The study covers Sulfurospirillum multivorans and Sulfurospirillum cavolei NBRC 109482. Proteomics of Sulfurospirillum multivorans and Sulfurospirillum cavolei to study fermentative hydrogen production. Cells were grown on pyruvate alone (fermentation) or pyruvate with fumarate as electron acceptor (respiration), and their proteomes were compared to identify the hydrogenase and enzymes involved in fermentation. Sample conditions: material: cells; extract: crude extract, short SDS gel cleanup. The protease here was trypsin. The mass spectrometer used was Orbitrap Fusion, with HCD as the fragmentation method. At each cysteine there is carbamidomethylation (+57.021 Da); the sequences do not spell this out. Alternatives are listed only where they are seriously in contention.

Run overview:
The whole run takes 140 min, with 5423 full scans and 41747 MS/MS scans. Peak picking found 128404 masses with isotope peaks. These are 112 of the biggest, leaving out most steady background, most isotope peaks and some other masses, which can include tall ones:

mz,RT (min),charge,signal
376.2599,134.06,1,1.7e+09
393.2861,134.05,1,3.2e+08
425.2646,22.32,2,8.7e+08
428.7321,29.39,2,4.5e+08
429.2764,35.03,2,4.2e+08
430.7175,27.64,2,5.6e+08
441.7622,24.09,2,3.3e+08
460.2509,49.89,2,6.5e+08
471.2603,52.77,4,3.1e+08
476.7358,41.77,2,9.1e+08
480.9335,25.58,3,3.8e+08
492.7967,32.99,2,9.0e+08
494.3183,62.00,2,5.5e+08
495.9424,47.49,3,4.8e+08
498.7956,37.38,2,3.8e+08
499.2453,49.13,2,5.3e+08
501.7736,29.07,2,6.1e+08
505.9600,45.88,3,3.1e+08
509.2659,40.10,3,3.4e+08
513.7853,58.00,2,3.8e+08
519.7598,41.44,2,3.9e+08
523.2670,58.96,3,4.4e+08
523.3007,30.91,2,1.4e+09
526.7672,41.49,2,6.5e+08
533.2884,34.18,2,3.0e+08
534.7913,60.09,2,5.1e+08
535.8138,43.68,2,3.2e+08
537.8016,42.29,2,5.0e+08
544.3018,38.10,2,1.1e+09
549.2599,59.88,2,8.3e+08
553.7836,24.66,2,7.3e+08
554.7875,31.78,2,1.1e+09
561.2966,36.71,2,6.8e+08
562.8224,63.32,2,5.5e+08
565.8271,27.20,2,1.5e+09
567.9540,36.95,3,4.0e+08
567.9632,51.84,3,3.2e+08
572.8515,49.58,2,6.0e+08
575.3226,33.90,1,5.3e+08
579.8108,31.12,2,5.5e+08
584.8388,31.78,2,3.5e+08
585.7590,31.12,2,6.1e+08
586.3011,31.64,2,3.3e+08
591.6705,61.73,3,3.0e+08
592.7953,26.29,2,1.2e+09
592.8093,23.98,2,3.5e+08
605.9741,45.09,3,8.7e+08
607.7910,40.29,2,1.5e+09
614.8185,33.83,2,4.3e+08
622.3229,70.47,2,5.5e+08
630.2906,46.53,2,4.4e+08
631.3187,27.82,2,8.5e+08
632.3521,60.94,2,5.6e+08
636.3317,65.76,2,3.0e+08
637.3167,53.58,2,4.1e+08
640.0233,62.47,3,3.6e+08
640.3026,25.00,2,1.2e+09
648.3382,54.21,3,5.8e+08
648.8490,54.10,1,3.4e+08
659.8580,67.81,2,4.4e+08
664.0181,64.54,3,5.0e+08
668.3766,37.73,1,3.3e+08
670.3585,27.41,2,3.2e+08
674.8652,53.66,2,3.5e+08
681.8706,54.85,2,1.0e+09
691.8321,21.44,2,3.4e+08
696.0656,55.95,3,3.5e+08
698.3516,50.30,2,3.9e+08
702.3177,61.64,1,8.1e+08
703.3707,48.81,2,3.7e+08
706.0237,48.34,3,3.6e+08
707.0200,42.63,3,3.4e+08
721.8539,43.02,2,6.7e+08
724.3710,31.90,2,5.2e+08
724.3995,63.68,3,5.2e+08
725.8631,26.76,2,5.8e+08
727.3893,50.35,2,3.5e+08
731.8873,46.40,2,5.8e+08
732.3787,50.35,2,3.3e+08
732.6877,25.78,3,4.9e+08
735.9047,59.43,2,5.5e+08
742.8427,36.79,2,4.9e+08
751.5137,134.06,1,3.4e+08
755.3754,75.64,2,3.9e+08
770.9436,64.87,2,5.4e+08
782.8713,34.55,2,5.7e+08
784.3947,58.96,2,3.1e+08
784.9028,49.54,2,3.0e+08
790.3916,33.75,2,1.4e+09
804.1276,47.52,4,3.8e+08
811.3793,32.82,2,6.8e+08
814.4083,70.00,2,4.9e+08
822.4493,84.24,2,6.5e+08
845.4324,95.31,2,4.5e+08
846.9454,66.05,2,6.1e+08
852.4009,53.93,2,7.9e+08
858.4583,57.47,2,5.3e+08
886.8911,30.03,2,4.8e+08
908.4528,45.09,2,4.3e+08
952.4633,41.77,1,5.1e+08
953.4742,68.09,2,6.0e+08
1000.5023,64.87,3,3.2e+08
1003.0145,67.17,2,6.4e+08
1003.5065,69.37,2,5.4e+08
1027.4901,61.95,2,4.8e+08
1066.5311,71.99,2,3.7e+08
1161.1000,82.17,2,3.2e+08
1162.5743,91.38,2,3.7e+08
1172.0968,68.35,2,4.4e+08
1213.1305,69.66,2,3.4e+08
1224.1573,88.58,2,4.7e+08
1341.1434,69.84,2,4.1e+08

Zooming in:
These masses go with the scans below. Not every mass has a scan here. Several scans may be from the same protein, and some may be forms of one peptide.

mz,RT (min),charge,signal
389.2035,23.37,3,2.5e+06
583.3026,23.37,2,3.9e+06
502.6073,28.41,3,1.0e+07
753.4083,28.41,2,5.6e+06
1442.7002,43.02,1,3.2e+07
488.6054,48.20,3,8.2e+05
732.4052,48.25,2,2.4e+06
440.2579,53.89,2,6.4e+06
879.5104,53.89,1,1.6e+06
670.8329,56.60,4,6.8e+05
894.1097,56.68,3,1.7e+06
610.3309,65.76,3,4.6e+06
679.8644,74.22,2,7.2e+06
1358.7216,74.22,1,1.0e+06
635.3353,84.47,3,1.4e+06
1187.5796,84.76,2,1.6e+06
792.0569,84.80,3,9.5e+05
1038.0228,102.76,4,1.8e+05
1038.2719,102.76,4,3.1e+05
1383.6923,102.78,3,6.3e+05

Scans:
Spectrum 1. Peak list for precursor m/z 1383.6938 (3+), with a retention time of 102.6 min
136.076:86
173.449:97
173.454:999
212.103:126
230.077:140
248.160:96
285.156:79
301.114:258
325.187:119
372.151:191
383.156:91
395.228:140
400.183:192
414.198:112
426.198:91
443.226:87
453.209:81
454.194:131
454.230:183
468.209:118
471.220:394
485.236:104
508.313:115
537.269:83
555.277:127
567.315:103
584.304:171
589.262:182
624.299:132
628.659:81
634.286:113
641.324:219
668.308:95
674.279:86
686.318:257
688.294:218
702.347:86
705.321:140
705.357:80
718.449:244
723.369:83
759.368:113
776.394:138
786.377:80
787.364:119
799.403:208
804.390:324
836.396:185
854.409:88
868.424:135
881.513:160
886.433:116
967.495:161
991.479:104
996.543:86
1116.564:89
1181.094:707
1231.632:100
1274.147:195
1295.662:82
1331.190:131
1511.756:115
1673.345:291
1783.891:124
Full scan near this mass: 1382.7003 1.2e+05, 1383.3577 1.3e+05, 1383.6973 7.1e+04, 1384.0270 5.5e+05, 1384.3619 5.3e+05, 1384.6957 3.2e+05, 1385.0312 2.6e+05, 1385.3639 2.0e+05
Explained peaks: 248.160 [y2 +TK], 395.228 [y3 +F], 508.313 [y4 +L], 718.449 [y6 +PI], 881.513 [y7 +Y], 996.543 [y8 +D], 1181.094 [y20(2+)], 1274.147 [y22(2+) +SV], 1673.345 [y29(2+)], 285.156 [b3 +AVN], 400.183 [b4 +D], 471.220 [b5 +A], 584.304 [b6 +L], 641.324 [b7 +G], 804.390 [b8 +Y], 383.156 [b4-NH3], 453.209 [b5-H2O], 454.194 [b5-NH3], 624.299 [b7-NH3], 786.377 [b8-H2O], 787.364 [b8-NH3], 443.226 [a5], 776.394 [a8], 301.114 [int NDA], 325.187 [int PNL], 414.198 [int NDAL], 454.230 [int PNLE], 555.277 [int PNLET], 567.315 [int PLGIGE], 686.318 [int PNLETM], 136.076 [Imm-Y]
Putative peptide: AVNDALGYPNLETMISVPLGIGEFYEACKDYPILFTK (probable)
Protein: SapC-like S-layer protein (SMUL_2210, A0AA86DYN3)

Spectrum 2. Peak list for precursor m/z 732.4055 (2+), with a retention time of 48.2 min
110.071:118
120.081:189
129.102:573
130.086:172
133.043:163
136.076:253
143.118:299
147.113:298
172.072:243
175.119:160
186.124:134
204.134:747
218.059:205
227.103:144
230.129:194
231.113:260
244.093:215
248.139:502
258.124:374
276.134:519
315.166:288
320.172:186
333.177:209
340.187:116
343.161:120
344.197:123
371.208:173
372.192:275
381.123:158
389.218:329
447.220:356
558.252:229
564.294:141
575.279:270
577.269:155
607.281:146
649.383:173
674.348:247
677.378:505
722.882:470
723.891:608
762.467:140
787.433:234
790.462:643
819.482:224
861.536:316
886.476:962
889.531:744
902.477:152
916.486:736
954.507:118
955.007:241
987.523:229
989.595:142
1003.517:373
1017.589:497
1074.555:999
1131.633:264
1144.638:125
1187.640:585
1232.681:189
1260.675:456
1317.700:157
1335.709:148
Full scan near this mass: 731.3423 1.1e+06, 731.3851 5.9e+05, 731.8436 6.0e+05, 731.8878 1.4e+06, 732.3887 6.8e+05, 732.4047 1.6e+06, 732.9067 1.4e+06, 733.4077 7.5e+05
Explained peaks: 147.113 [y1 +K], 204.134 [y2 +G], 333.177 [y3 +E], 447.220 [y4 +N], 575.279 [y5 +Q], 674.348 [y6 +V], 787.433 [y7 +L], 1144.638 [y10 +PFI], 320.172 [b2 +RY], 564.294 [b4 +PF], 677.378 [b5 +I], 790.462 [b6 +L], 889.531 [b7 +V], 1017.589 [b8 +Q], 1131.633 [b9 +N], 1260.675 [b10 +E], 1317.700 [b11 +G], 129.102 [y1-H2O], 130.086 [y1-NH3], 186.124 [y2-H2O], 315.166 [y3-H2O], 558.252 [y5-NH3], 649.383 [a5], 762.467 [a6], 861.536 [a7], 989.595 [a8], 1232.681 [a10], 723.891 [parent-NH3(2+)], 120.081 [Imm-F], 136.076 [Imm-Y]
Putative peptide: RYPFILVQNEGK (secure)
Protein: SapC-like S-layer protein (SMUL_2210, A0AA86DYN3)

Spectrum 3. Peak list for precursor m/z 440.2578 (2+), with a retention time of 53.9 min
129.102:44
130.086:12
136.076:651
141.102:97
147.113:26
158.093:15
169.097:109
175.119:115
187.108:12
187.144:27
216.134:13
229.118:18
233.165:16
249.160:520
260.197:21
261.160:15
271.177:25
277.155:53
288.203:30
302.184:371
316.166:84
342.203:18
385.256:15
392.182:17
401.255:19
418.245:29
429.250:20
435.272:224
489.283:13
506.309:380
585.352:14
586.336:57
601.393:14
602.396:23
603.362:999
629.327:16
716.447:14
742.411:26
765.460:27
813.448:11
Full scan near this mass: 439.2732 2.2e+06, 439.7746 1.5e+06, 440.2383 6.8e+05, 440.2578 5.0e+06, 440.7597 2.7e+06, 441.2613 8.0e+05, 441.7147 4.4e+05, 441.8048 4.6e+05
Explained peaks: 175.119 [y1 +R], 288.203 [y2 +L], 435.272 [y3 +F], 506.309 [y4 +A], 603.362 [y5 +P], 302.184 [y5(2+)], 716.447 [y6 +L], 277.155 [b2 +YL], 158.093 [y1-NH3], 271.177 [y2-NH3], 418.245 [y3-NH3], 489.283 [y4-NH3], 586.336 [y5-NH3], 249.160 [a2], 141.102 [int PA-CO], 169.097 [int PA], 233.165 [int FL-CO], 261.160 [int FL], 316.166 [int PAF], 429.250 [int LPAF], 136.076 [Imm-Y]
Putative peptide: YLPAFLR (secure)
Protein: SapC-like S-layer protein (SMUL_2210, A0AA86DYN3)

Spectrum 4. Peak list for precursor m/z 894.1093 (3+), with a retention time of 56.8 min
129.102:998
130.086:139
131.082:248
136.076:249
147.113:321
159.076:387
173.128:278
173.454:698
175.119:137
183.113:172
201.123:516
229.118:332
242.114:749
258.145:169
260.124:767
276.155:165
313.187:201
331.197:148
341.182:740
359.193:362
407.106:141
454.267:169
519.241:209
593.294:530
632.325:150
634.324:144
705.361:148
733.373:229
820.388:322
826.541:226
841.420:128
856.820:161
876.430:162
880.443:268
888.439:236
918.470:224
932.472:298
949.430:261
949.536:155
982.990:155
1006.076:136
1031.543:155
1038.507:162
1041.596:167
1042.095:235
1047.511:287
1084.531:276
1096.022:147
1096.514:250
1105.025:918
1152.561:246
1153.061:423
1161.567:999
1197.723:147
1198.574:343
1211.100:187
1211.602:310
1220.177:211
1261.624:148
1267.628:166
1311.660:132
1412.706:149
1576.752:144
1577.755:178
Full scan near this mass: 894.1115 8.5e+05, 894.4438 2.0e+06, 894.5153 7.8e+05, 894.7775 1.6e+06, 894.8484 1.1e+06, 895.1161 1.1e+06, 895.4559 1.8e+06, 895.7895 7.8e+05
Explained peaks: 147.113 [y1 +K], 276.155 [y2 +E], 519.241 [y4 +NE], 632.325 [y5 +L], 733.373 [y6 +T], 880.443 [y7 +F], 1084.531 [y9 +GF], 1198.574 [y10 +N], 1311.660 [y11 +I], 1412.706 [y12 +T], 918.470 [y16(2+)], 982.990 [y17(2+) +E], 1047.511 [y18(2+) +E], 1105.025 [y19(2+) +D], 1161.567 [y20(2+) +L], 1211.100 [y21(2+) +V], 1261.624 [y22(2+) +T], 841.420 [y22(3+)], 159.076 [b2 +SA], 260.124 [b3 +T], 359.193 [b4 +V], 129.102 [y1-H2O], 130.086 [y1-NH3], 258.145 [y2-H2O], 1038.507 [y18-H2O(2+)], 1096.022 [y19-H2O(2+)], 1096.514 [y19-NH3(2+)], 1152.561 [y20-H2O(2+)], 1153.061 [y20-NH3(2+)], 242.114 [b3-H2O], 341.182 [b4-H2O], 454.267 [b5-H2O], 131.082 [a2], 331.197 [a4], 888.439 [parent-NH3(3+)], 173.128 [int TV-CO], 183.113 [int TV-H2O], 201.123 [int TV], 229.118 [int LD], 1211.602 [y21(2+) 13C]
Putative peptide: SATVLDEEGKTHTINGFFTLNEEK (secure)
Protein: SapC-like S-layer protein (SMUL_2210, A0AA86DYN3)

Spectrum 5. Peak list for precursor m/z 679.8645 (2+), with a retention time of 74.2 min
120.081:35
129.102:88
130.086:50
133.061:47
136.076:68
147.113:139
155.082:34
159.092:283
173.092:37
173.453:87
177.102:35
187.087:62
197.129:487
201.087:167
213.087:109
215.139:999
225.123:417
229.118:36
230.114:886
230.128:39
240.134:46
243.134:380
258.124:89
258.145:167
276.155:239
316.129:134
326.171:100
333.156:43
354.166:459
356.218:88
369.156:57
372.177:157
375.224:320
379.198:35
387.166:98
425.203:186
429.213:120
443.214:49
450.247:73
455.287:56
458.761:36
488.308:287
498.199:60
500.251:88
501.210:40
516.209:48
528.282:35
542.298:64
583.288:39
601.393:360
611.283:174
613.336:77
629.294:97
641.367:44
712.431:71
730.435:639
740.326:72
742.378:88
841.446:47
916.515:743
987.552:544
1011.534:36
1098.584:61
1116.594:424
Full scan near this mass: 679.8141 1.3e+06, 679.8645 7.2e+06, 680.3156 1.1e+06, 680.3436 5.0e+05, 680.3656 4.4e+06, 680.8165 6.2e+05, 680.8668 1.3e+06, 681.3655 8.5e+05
Explained peaks: 147.113 [y1 +K], 276.155 [y2 +E], 375.224 [y3 +V], 488.308 [y4 +L], 601.393 [y5 +L], 730.435 [y6 +E], 916.515 [y7 +W], 458.761 [y7(2+)], 987.552 [y8 +A], 1116.594 [y9 +E], 243.134 [b2 +EL], 372.177 [b3 +E], 443.214 [b4 +A], 629.294 [b5 +W], 129.102 [y1-H2O], 130.086 [y1-NH3], 258.145 [y2-H2O], 712.431 [y6-H2O], 450.247 [y7-NH3(2+)], 1098.584 [y9-H2O], 225.123 [b2-H2O], 354.166 [b3-H2O], 425.203 [b4-H2O], 611.283 [b5-H2O], 740.326 [b6-H2O], 215.139 [a2], 173.092 [int EA-CO], 201.087 [int EA], 229.118 [int VE], 230.128 [int AW-CO], 258.124 [int AW], 316.129 [int WE], 356.218 [int ELL], 369.156 [int EAW-H2O], 387.166 [int EAW], 429.213 [int WEL], 455.287 [int ELLV], 500.251 [int LEAW], 516.209 [int EAWE], 542.298 [int WELL], 159.092 [Imm-W]
Putative peptide: ELEAWELLVEK (secure)
Protein: SapC-like S-layer protein (SMUL_2210, A0AA86DYN3)

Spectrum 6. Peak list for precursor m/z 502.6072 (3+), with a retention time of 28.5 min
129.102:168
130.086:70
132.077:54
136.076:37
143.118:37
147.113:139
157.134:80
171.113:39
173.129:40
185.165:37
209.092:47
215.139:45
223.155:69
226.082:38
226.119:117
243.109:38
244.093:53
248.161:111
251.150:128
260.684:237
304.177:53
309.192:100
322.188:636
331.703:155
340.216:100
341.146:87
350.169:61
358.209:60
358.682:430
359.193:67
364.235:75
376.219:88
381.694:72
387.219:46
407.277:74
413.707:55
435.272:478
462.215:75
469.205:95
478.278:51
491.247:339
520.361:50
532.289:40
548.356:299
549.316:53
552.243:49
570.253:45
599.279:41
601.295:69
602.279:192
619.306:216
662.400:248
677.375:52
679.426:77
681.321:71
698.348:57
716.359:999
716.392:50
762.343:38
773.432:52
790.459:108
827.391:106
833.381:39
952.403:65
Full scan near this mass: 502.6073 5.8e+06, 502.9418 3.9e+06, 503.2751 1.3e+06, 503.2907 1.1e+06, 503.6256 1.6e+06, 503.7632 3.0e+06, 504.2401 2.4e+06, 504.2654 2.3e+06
Explained peaks: 147.113 [y1 +K], 248.161 [y2 +T], 376.219 [y3 +Q], 491.247 [y4 +D], 619.306 [y5 +Q], 716.359 [y6 +P], 358.682 [y6(2+)], 322.188 [b3 +ALH], 435.272 [b4 +I], 548.356 [b5 +I], 662.400 [b6 +N], 331.703 [b6(2+)], 790.459 [b7 +Q], 129.102 [y1-H2O], 130.086 [y1-NH3], 358.209 [y3-H2O], 359.193 [y3-NH3], 601.295 [y5-H2O], 602.279 [y5-NH3], 698.348 [y6-H2O], 350.169 [y6-NH3(2+)], 827.391 [y7-NH3], 413.707 [y7-H2O(2+)], 304.177 [b3-H2O], 773.432 [b7-NH3], 387.219 [b7-NH3(2+)], 157.134 [a2], 407.277 [a4], 520.361 [a5], 223.155 [int LH-CO], 226.119 [int QP], 243.109 [int NQ], 244.093 [int QD], 251.150 [int LH], 341.146 [int PQD], 364.235 [int LHI], 469.205 [int QPQD], 478.278 [int HIIN], 570.253 [int PQDQT]
Putative peptide: ALHIINQPQDQTK (secure)
Protein: SapC-like S-layer protein (SMUL_2210, A0AA86DYN3)

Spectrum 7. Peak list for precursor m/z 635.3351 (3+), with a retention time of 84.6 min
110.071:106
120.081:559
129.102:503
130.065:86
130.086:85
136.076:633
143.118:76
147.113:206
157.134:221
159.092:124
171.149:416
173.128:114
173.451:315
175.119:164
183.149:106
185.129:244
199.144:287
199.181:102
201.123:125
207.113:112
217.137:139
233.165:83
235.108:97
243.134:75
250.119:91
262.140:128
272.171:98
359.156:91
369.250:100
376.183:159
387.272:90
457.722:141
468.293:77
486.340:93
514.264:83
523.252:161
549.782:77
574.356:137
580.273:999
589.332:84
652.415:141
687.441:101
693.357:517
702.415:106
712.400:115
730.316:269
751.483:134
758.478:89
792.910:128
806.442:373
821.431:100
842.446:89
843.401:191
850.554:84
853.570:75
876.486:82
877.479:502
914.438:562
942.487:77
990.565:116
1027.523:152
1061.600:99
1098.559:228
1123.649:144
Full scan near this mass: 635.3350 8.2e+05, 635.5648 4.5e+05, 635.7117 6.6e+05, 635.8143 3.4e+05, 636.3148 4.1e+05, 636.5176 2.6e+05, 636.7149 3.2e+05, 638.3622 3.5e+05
Explained peaks: 147.113 [y1 +K], 262.140 [y2 +D], 376.183 [y3 +N], 523.252 [y4 +F], 580.273 [y5 +G], 693.357 [y6 +L], 806.442 [y7 +L], 877.479 [y8 +A], 990.565 [y9 +I], 1061.600 [y10 +A], 730.316 [b6], 843.401 [b7 +L], 914.438 [b8 +A], 457.722 [b8(2+)], 1027.523 [b9 +I], 514.264 [b9(2+)], 1098.559 [b10 +A], 549.782 [b10(2+)], 129.102 [y1-H2O], 130.086 [y1-NH3], 359.156 [y3-NH3], 157.134 [int LA-CO], 185.129 [int LA], 369.250 [int LAIA], 120.081 [Imm-F], 159.092 [Imm-W]
Putative peptide: NKEGDWLAIALLGFNDK (secure)
Protein: SapC-like S-layer protein (SMUL_2210, A0AA86DYN3)

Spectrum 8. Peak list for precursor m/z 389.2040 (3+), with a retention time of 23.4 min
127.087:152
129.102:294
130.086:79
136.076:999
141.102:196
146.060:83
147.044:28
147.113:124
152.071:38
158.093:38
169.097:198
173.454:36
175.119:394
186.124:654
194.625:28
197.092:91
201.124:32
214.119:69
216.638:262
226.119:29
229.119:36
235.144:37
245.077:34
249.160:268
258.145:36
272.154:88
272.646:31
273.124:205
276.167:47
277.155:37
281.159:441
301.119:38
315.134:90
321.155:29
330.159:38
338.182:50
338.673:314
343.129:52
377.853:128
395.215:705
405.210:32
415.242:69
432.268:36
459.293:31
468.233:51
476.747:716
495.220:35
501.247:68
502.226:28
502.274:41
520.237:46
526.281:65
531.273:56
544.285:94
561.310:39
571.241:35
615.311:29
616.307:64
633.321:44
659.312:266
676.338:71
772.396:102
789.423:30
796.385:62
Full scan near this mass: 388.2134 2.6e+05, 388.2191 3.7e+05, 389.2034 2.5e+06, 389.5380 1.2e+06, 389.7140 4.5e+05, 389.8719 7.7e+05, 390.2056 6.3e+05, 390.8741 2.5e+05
Explained peaks: 175.119 [y1 +R], 432.268 [y3 +TR], 216.638 [y3(2+)], 561.310 [y4 +E], 281.159 [y4(2+)], 676.338 [y5 +D], 338.673 [y5(2+)], 789.423 [y6 +L], 395.215 [y6(2+)], 476.747 [y7(2+) +Y], 526.281 [y8(2+) +V], 214.119 [b2 +NV], 158.093 [y1-NH3], 415.242 [y3-NH3], 544.285 [y4-NH3], 272.154 [y4-H2O(2+)], 272.646 [y4-NH3(2+)], 659.312 [y5-NH3], 330.159 [y5-NH3(2+)], 772.396 [y6-NH3], 468.233 [y7-NH3(2+)], 197.092 [b2-NH3], 186.124 [a2], 201.124 [int LD-CO], 229.119 [int LD], 245.077 [int DE], 249.160 [int YL-CO], 277.155 [int YL], 502.226 [int DETR], 136.076 [Imm-Y]
Putative peptide: NVYLDETRR (secure)
Protein: SapC-like S-layer protein (SMUL_2210, A0AA86DYN3)

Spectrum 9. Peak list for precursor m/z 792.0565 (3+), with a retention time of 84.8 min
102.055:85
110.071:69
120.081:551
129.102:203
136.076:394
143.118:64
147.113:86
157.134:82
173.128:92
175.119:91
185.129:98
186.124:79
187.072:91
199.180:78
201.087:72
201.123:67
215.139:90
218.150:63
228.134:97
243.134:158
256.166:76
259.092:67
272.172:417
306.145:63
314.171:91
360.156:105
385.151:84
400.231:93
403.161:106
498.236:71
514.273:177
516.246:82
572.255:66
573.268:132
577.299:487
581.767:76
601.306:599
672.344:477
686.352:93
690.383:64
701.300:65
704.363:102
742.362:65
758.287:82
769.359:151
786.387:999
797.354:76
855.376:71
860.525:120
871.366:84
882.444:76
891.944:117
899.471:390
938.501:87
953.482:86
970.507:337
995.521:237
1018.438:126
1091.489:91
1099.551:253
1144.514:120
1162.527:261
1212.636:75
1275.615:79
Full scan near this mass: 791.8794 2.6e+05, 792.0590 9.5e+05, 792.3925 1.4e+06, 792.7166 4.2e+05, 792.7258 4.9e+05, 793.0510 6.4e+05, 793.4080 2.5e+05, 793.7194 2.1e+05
Explained peaks: 175.119 [y1 +R], 272.172 [y2 +P], 400.231 [y3 +Q], 514.273 [y4 +N], 601.306 [y5 +S], 672.344 [y6 +A], 786.387 [y7 +N], 899.471 [y8 +L], 970.507 [y9 +A], 1099.551 [y10 +E], 1212.636 [y11 +L], 187.072 [b2 +EG], 704.363 [b7], 1091.489 [b10 +EEE], 1162.527 [b11 +A], 1275.615 [b12 +L], 769.359 [y7-NH3], 882.444 [y8-NH3], 953.482 [y9-NH3], 403.161 [b4-H2O], 516.246 [b5-H2O], 573.268 [b6-H2O], 686.352 [b7-H2O], 1144.514 [b11-H2O], 102.055 [a1], 306.145 [a3], 157.134 [int AL-CO], 173.128 [int SL-CO], 185.129 [int AL], 201.087 [int EA], 201.123 [int SL], 215.139 [int IE-CO], 228.134 [int LN], 243.134 [int IE], 259.092 [int EE], 314.171 [int EAL], 120.081 [Imm-F]
Putative peptide: EGFSLGIEEEALEALNASNQPR (secure)
Protein: SapC-like S-layer protein (SMUL_2210, A0AA86DYN3)

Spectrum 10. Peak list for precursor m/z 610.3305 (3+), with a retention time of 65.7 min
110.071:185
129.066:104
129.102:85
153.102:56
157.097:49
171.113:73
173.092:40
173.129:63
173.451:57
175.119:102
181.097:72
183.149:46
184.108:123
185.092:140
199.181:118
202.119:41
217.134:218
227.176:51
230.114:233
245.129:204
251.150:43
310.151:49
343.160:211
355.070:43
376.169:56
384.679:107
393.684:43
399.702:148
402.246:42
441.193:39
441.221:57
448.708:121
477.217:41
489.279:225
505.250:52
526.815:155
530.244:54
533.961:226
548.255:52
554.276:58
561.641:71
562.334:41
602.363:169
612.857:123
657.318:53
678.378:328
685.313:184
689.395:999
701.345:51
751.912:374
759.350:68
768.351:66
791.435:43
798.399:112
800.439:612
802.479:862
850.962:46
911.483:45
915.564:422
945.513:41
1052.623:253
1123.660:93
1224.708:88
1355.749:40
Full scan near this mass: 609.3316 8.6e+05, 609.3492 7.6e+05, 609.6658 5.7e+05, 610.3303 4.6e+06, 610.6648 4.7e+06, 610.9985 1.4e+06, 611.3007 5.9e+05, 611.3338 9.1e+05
Explained peaks: 175.119 [y1 +R], 402.246 [y3 +NI], 489.279 [y4 +S], 602.363 [y5 +L], 689.395 [y6 +S], 802.479 [y7 +I], 915.564 [y8 +L], 1052.623 [y9 +H], 526.815 [y9(2+)], 1123.660 [y10 +A], 562.334 [y10(2+)], 1224.708 [y11 +T], 612.857 [y11(2+)], 1355.749 [y12 +M], 678.378 [y12(2+)], 751.912 [y13(2+) +F], 800.439 [y14(2+) +P], 533.961 [y14(3+)], 850.962 [y15(2+) +T], 129.066 [b2 +GA], 230.114 [b3 +T], 791.435 [y14-H2O(2+)], 759.350 [b8-H2O], 448.708 [b9-H2O(2+)], 505.250 [b10-H2O(2+)], 202.119 [a3], 173.092 [int AT], 199.181 [int LI-CO], 217.134 [int PF-CO], 227.176 [int LI], 245.129 [int PF], 251.150 [int HL], 310.151 [int TAH], 376.169 [int PFM], 441.193 [int MTAH], 477.217 [int TPFM], 548.255 [int PFMTA], 685.313 [int PFMTAH], 110.071 [Imm-H]
Putative peptide: GATPFMTAHLISLSNIR (secure)
Protein: SapC-like S-layer protein (SMUL_2210, A0AA86DYN3)

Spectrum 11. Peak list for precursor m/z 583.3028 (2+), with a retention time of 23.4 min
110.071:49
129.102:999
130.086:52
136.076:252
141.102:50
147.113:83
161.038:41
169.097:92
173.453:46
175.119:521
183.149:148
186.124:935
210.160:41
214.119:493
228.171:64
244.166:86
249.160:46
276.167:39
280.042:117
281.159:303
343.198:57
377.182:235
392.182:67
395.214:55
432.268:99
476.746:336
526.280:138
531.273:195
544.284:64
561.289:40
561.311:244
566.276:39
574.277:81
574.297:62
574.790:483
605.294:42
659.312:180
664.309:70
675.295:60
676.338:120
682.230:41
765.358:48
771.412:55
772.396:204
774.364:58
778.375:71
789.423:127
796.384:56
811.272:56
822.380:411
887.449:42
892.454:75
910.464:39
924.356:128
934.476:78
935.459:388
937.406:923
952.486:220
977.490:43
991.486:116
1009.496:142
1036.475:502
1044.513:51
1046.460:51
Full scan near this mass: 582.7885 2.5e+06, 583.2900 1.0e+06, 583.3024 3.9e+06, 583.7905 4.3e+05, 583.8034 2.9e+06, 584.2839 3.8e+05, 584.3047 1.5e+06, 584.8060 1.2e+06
Same neutral mass as scan 8, in a different charge state and at about the same time. Shared peaks include scan 8's y3, y4, y4(2+), y5, y6, y6(2+), y7(2+) and y8(2+).
Explained peaks: 175.119 [y1 +R], 432.268 [y3 +TR], 561.311 [y4 +E], 281.159 [y4(2+)], 676.338 [y5 +D], 789.423 [y6 +L], 395.214 [y6(2+)], 952.486 [y7 +Y], 476.746 [y7(2+)], 526.280 [y8(2+) +V], 214.119 [b2 +NV], 377.182 [b3 +Y], 605.294 [b5 +LD], 991.486 [b8 +ETR], 544.284 [y4-NH3], 659.312 [y5-NH3], 771.412 [y6-H2O], 772.396 [y6-NH3], 934.476 [y7-H2O], 935.459 [y7-NH3], 186.124 [a2], 574.297 [parent-H2O(2+)], 574.790 [parent-NH3(2+)], 392.182 [int YLD], 136.076 [Imm-Y]
Putative peptide: NVYLDETRR (secure)
Protein: SapC-like S-layer protein (SMUL_2210, A0AA86DYN3)

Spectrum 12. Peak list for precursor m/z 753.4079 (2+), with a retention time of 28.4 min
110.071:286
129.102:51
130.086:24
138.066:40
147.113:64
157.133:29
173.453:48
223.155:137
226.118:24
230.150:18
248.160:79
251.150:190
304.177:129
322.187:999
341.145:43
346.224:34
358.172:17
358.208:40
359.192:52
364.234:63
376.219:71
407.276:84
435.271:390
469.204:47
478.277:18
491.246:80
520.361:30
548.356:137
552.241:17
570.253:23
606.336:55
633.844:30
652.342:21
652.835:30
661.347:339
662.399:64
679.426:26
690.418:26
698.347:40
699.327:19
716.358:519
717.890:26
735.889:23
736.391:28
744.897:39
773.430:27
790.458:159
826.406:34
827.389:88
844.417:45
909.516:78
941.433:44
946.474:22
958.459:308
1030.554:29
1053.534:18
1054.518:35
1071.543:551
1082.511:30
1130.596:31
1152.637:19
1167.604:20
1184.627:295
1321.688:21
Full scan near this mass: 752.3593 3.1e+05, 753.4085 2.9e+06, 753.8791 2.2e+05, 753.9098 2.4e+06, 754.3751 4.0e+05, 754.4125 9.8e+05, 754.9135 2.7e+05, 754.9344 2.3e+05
The same neutral mass as scan 6, in a different charge state and at about the same time. Shared peaks include that scan's b5, b6, b7, y1, y2, y3, y4 and y6.
Explained peaks: 147.113 [y1 +K], 248.160 [y2 +T], 376.219 [y3 +Q], 491.246 [y4 +D], 716.358 [y6 +PQ], 844.417 [y7 +Q], 958.459 [y8 +N], 1071.543 [y9 +I], 1184.627 [y10 +I], 1321.688 [y11 +H], 661.347 [y11(2+)], 717.890 [y12(2+) +L], 322.187 [b3 +ALH], 435.271 [b4 +I], 548.356 [b5 +I], 662.399 [b6 +N], 790.458 [b7 +Q], 1130.596 [b10 +PQD], 129.102 [y1-H2O], 130.086 [y1-NH3], 230.150 [y2-H2O], 358.208 [y3-H2O], 359.192 [y3-NH3], 698.347 [y6-H2O], 699.327 [y6-NH3], 826.406 [y7-H2O], 827.389 [y7-NH3], 941.433 [y8-NH3], 1053.534 [y9-H2O], 1054.518 [y9-NH3], 1167.604 [y10-NH3], 652.342 [y11-H2O(2+)], 652.835 [y11-NH3(2+)], 304.177 [b3-H2O], 773.430 [b7-NH3], 157.133 [a2], 407.276 [a4], 520.361 [a5], 744.897 [parent-NH3(2+)], 223.155 [int LH-CO], 226.118 [int QP], 251.150 [int LH], 341.145 [int PQD], 364.234 [int LHI], 469.204 [int QPQD], 478.277 [int HIIN], 570.253 [int PQDQT], 110.071 [Imm-H]
Putative peptide: ALHIINQPQDQTK (secure)
Protein: SapC-like S-layer protein (SMUL_2210, A0AA86DYN3)

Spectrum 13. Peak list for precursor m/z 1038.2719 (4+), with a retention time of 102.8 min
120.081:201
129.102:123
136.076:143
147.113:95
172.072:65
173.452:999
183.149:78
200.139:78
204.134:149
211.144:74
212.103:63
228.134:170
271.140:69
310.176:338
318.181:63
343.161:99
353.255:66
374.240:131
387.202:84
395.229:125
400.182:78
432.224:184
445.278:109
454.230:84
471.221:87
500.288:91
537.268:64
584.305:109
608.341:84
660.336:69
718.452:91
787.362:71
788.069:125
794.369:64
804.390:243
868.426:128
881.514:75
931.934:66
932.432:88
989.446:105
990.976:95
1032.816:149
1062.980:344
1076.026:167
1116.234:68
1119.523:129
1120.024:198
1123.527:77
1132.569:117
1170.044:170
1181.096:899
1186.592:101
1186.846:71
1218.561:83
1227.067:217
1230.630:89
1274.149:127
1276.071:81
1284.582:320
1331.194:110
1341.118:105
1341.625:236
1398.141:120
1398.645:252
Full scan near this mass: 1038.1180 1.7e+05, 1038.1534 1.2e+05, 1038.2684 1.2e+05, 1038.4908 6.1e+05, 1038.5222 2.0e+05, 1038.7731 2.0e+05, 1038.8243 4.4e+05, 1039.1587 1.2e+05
Explained peaks: 147.113 [y1 +K], 395.229 [y3 +FT], 718.452 [y6 +PIL], 881.514 [y7 +Y], 990.976 [y16(2+)], 1076.026 [y18(2+) +GI], 1132.569 [y19(2+) +L], 1181.096 [y20(2+) +P], 1230.630 [y21(2+) +V], 1274.149 [y22(2+) +S], 400.182 [b4], 471.221 [b5 +A], 584.305 [b6 +L], 804.390 [b8 +GY], 129.102 [y1-H2O], 787.362 [b8-NH3], 1341.625 [b13-NH3], 228.134 [int GIG], 454.230 [int PNLE], 120.081 [Imm-F], 136.076 [Imm-Y]
Putative peptide: AVNDALGYPNLETMISVPLGIGEFYEACKDYPILFTK via the M+1 peak (probable)
Protein: SapC-like S-layer protein (SMUL_2210, A0AA86DYN3)

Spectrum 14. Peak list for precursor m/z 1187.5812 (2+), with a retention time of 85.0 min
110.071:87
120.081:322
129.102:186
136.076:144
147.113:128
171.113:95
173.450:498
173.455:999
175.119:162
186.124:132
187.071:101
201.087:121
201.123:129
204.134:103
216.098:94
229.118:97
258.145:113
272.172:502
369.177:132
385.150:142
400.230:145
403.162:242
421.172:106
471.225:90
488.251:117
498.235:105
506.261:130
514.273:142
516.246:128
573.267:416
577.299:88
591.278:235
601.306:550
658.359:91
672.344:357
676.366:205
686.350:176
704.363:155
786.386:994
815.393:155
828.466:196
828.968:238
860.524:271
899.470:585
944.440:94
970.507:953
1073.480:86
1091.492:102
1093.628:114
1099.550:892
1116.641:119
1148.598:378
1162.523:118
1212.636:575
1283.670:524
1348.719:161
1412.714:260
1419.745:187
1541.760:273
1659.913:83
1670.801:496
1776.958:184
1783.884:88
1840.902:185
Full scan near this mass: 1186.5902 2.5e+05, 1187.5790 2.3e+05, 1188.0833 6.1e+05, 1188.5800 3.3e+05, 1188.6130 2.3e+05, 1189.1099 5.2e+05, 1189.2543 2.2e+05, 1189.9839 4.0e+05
The same neutral mass as scan 9, at another charge and at about the same time. Recurring here: that scan's y4, y5, y6, y7, y8, y9, y10 and y11.
Explained peaks: 175.119 [y1 +R], 272.172 [y2 +P], 400.230 [y3 +Q], 514.273 [y4 +N], 601.306 [y5 +S], 672.344 [y6 +A], 786.386 [y7 +N], 899.470 [y8 +L], 970.507 [y9 +A], 1099.550 [y10 +E], 1212.636 [y11 +L], 1283.670 [y12 +A], 1412.714 [y13 +E], 1541.760 [y14 +E], 1670.801 [y15 +E], 1783.884 [y16 +I], 1840.902 [y17 +G], 187.071 [b2 +EG], 421.172 [b4 +FS], 591.278 [b6 +LG], 704.363 [b7 +I], 1091.492 [b10 +EEE], 1162.523 [b11 +A], 403.162 [b4-H2O], 516.246 [b5-H2O], 573.267 [b6-H2O], 686.350 [b7-H2O], 815.393 [b8-H2O], 944.440 [b9-H2O], 1073.480 [b10-H2O], 676.366 [a7], 171.113 [int LG], 201.087 [int EA], 201.123 [int SL], 258.145 [int SLG], 120.081 [Imm-F]
Putative peptide: EGFSLGIEEEALEALNASNQPR (secure)
Protein: SapC-like S-layer protein (SMUL_2210, A0AA86DYN3)

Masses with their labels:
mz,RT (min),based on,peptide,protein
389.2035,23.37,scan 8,NVYLDETRR,SapC-like S-layer protein (A0AA86DYN3)
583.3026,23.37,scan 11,NVYLDETRR,SapC-like S-layer protein (A0AA86DYN3)
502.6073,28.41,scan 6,ALHIINQPQDQTK,SapC-like S-layer protein (A0AA86DYN3)
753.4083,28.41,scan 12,ALHIINQPQDQTK,SapC-like S-layer protein (A0AA86DYN3)
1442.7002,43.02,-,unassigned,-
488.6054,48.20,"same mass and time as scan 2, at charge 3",RYPFILVQNEGK,SapC-like S-layer protein (A0AA86DYN3)
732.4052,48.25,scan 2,RYPFILVQNEGK,SapC-like S-layer protein (A0AA86DYN3)
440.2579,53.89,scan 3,YLPAFLR,SapC-like S-layer protein (A0AA86DYN3)
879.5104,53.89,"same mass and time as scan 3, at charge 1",YLPAFLR,SapC-like S-layer protein (A0AA86DYN3)
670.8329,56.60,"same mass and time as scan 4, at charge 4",SATVLDEEGKTHTINGFFTLNEEK,SapC-like S-layer protein (A0AA86DYN3)
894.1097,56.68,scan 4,SATVLDEEGKTHTINGFFTLNEEK,SapC-like S-layer protein (A0AA86DYN3)
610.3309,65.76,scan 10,GATPFMTAHLISLSNIR,SapC-like S-layer protein (A0AA86DYN3)
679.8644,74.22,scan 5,ELEAWELLVEK,SapC-like S-layer protein (A0AA86DYN3)
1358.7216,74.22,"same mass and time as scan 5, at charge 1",ELEAWELLVEK,SapC-like S-layer protein (A0AA86DYN3)
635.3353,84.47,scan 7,NKEGDWLAIALLGFNDK,SapC-like S-layer protein (A0AA86DYN3)
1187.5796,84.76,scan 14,EGFSLGIEEEALEALNASNQPR,SapC-like S-layer protein (A0AA86DYN3)
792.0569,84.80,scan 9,EGFSLGIEEEALEALNASNQPR,SapC-like S-layer protein (A0AA86DYN3)
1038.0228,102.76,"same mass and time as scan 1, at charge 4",AVNDALGYPNLETMISVPLGIGEFYEACKDYPILFTK,SapC-like S-layer protein (A0AA86DYN3)
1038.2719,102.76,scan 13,AVNDALGYPNLETMISVPLGIGEFYEACKDYPILFTK via the M+1 peak,SapC-like S-layer protein (A0AA86DYN3)
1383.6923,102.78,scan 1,AVNDALGYPNLETMISVPLGIGEFYEACKDYPILFTK,SapC-like S-layer protein (A0AA86DYN3)

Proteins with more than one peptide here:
- Scans 1, 2, 3, 4, 5, 6, 7, 8, 9, 10, 11, 12, 13 and 14: 10 peptides of SapC-like S-layer protein (SMUL_2210, A0AA86DYN3). These scans cover residues 2-77, 83-123, 159-193 and 209-225 of its 229 residues.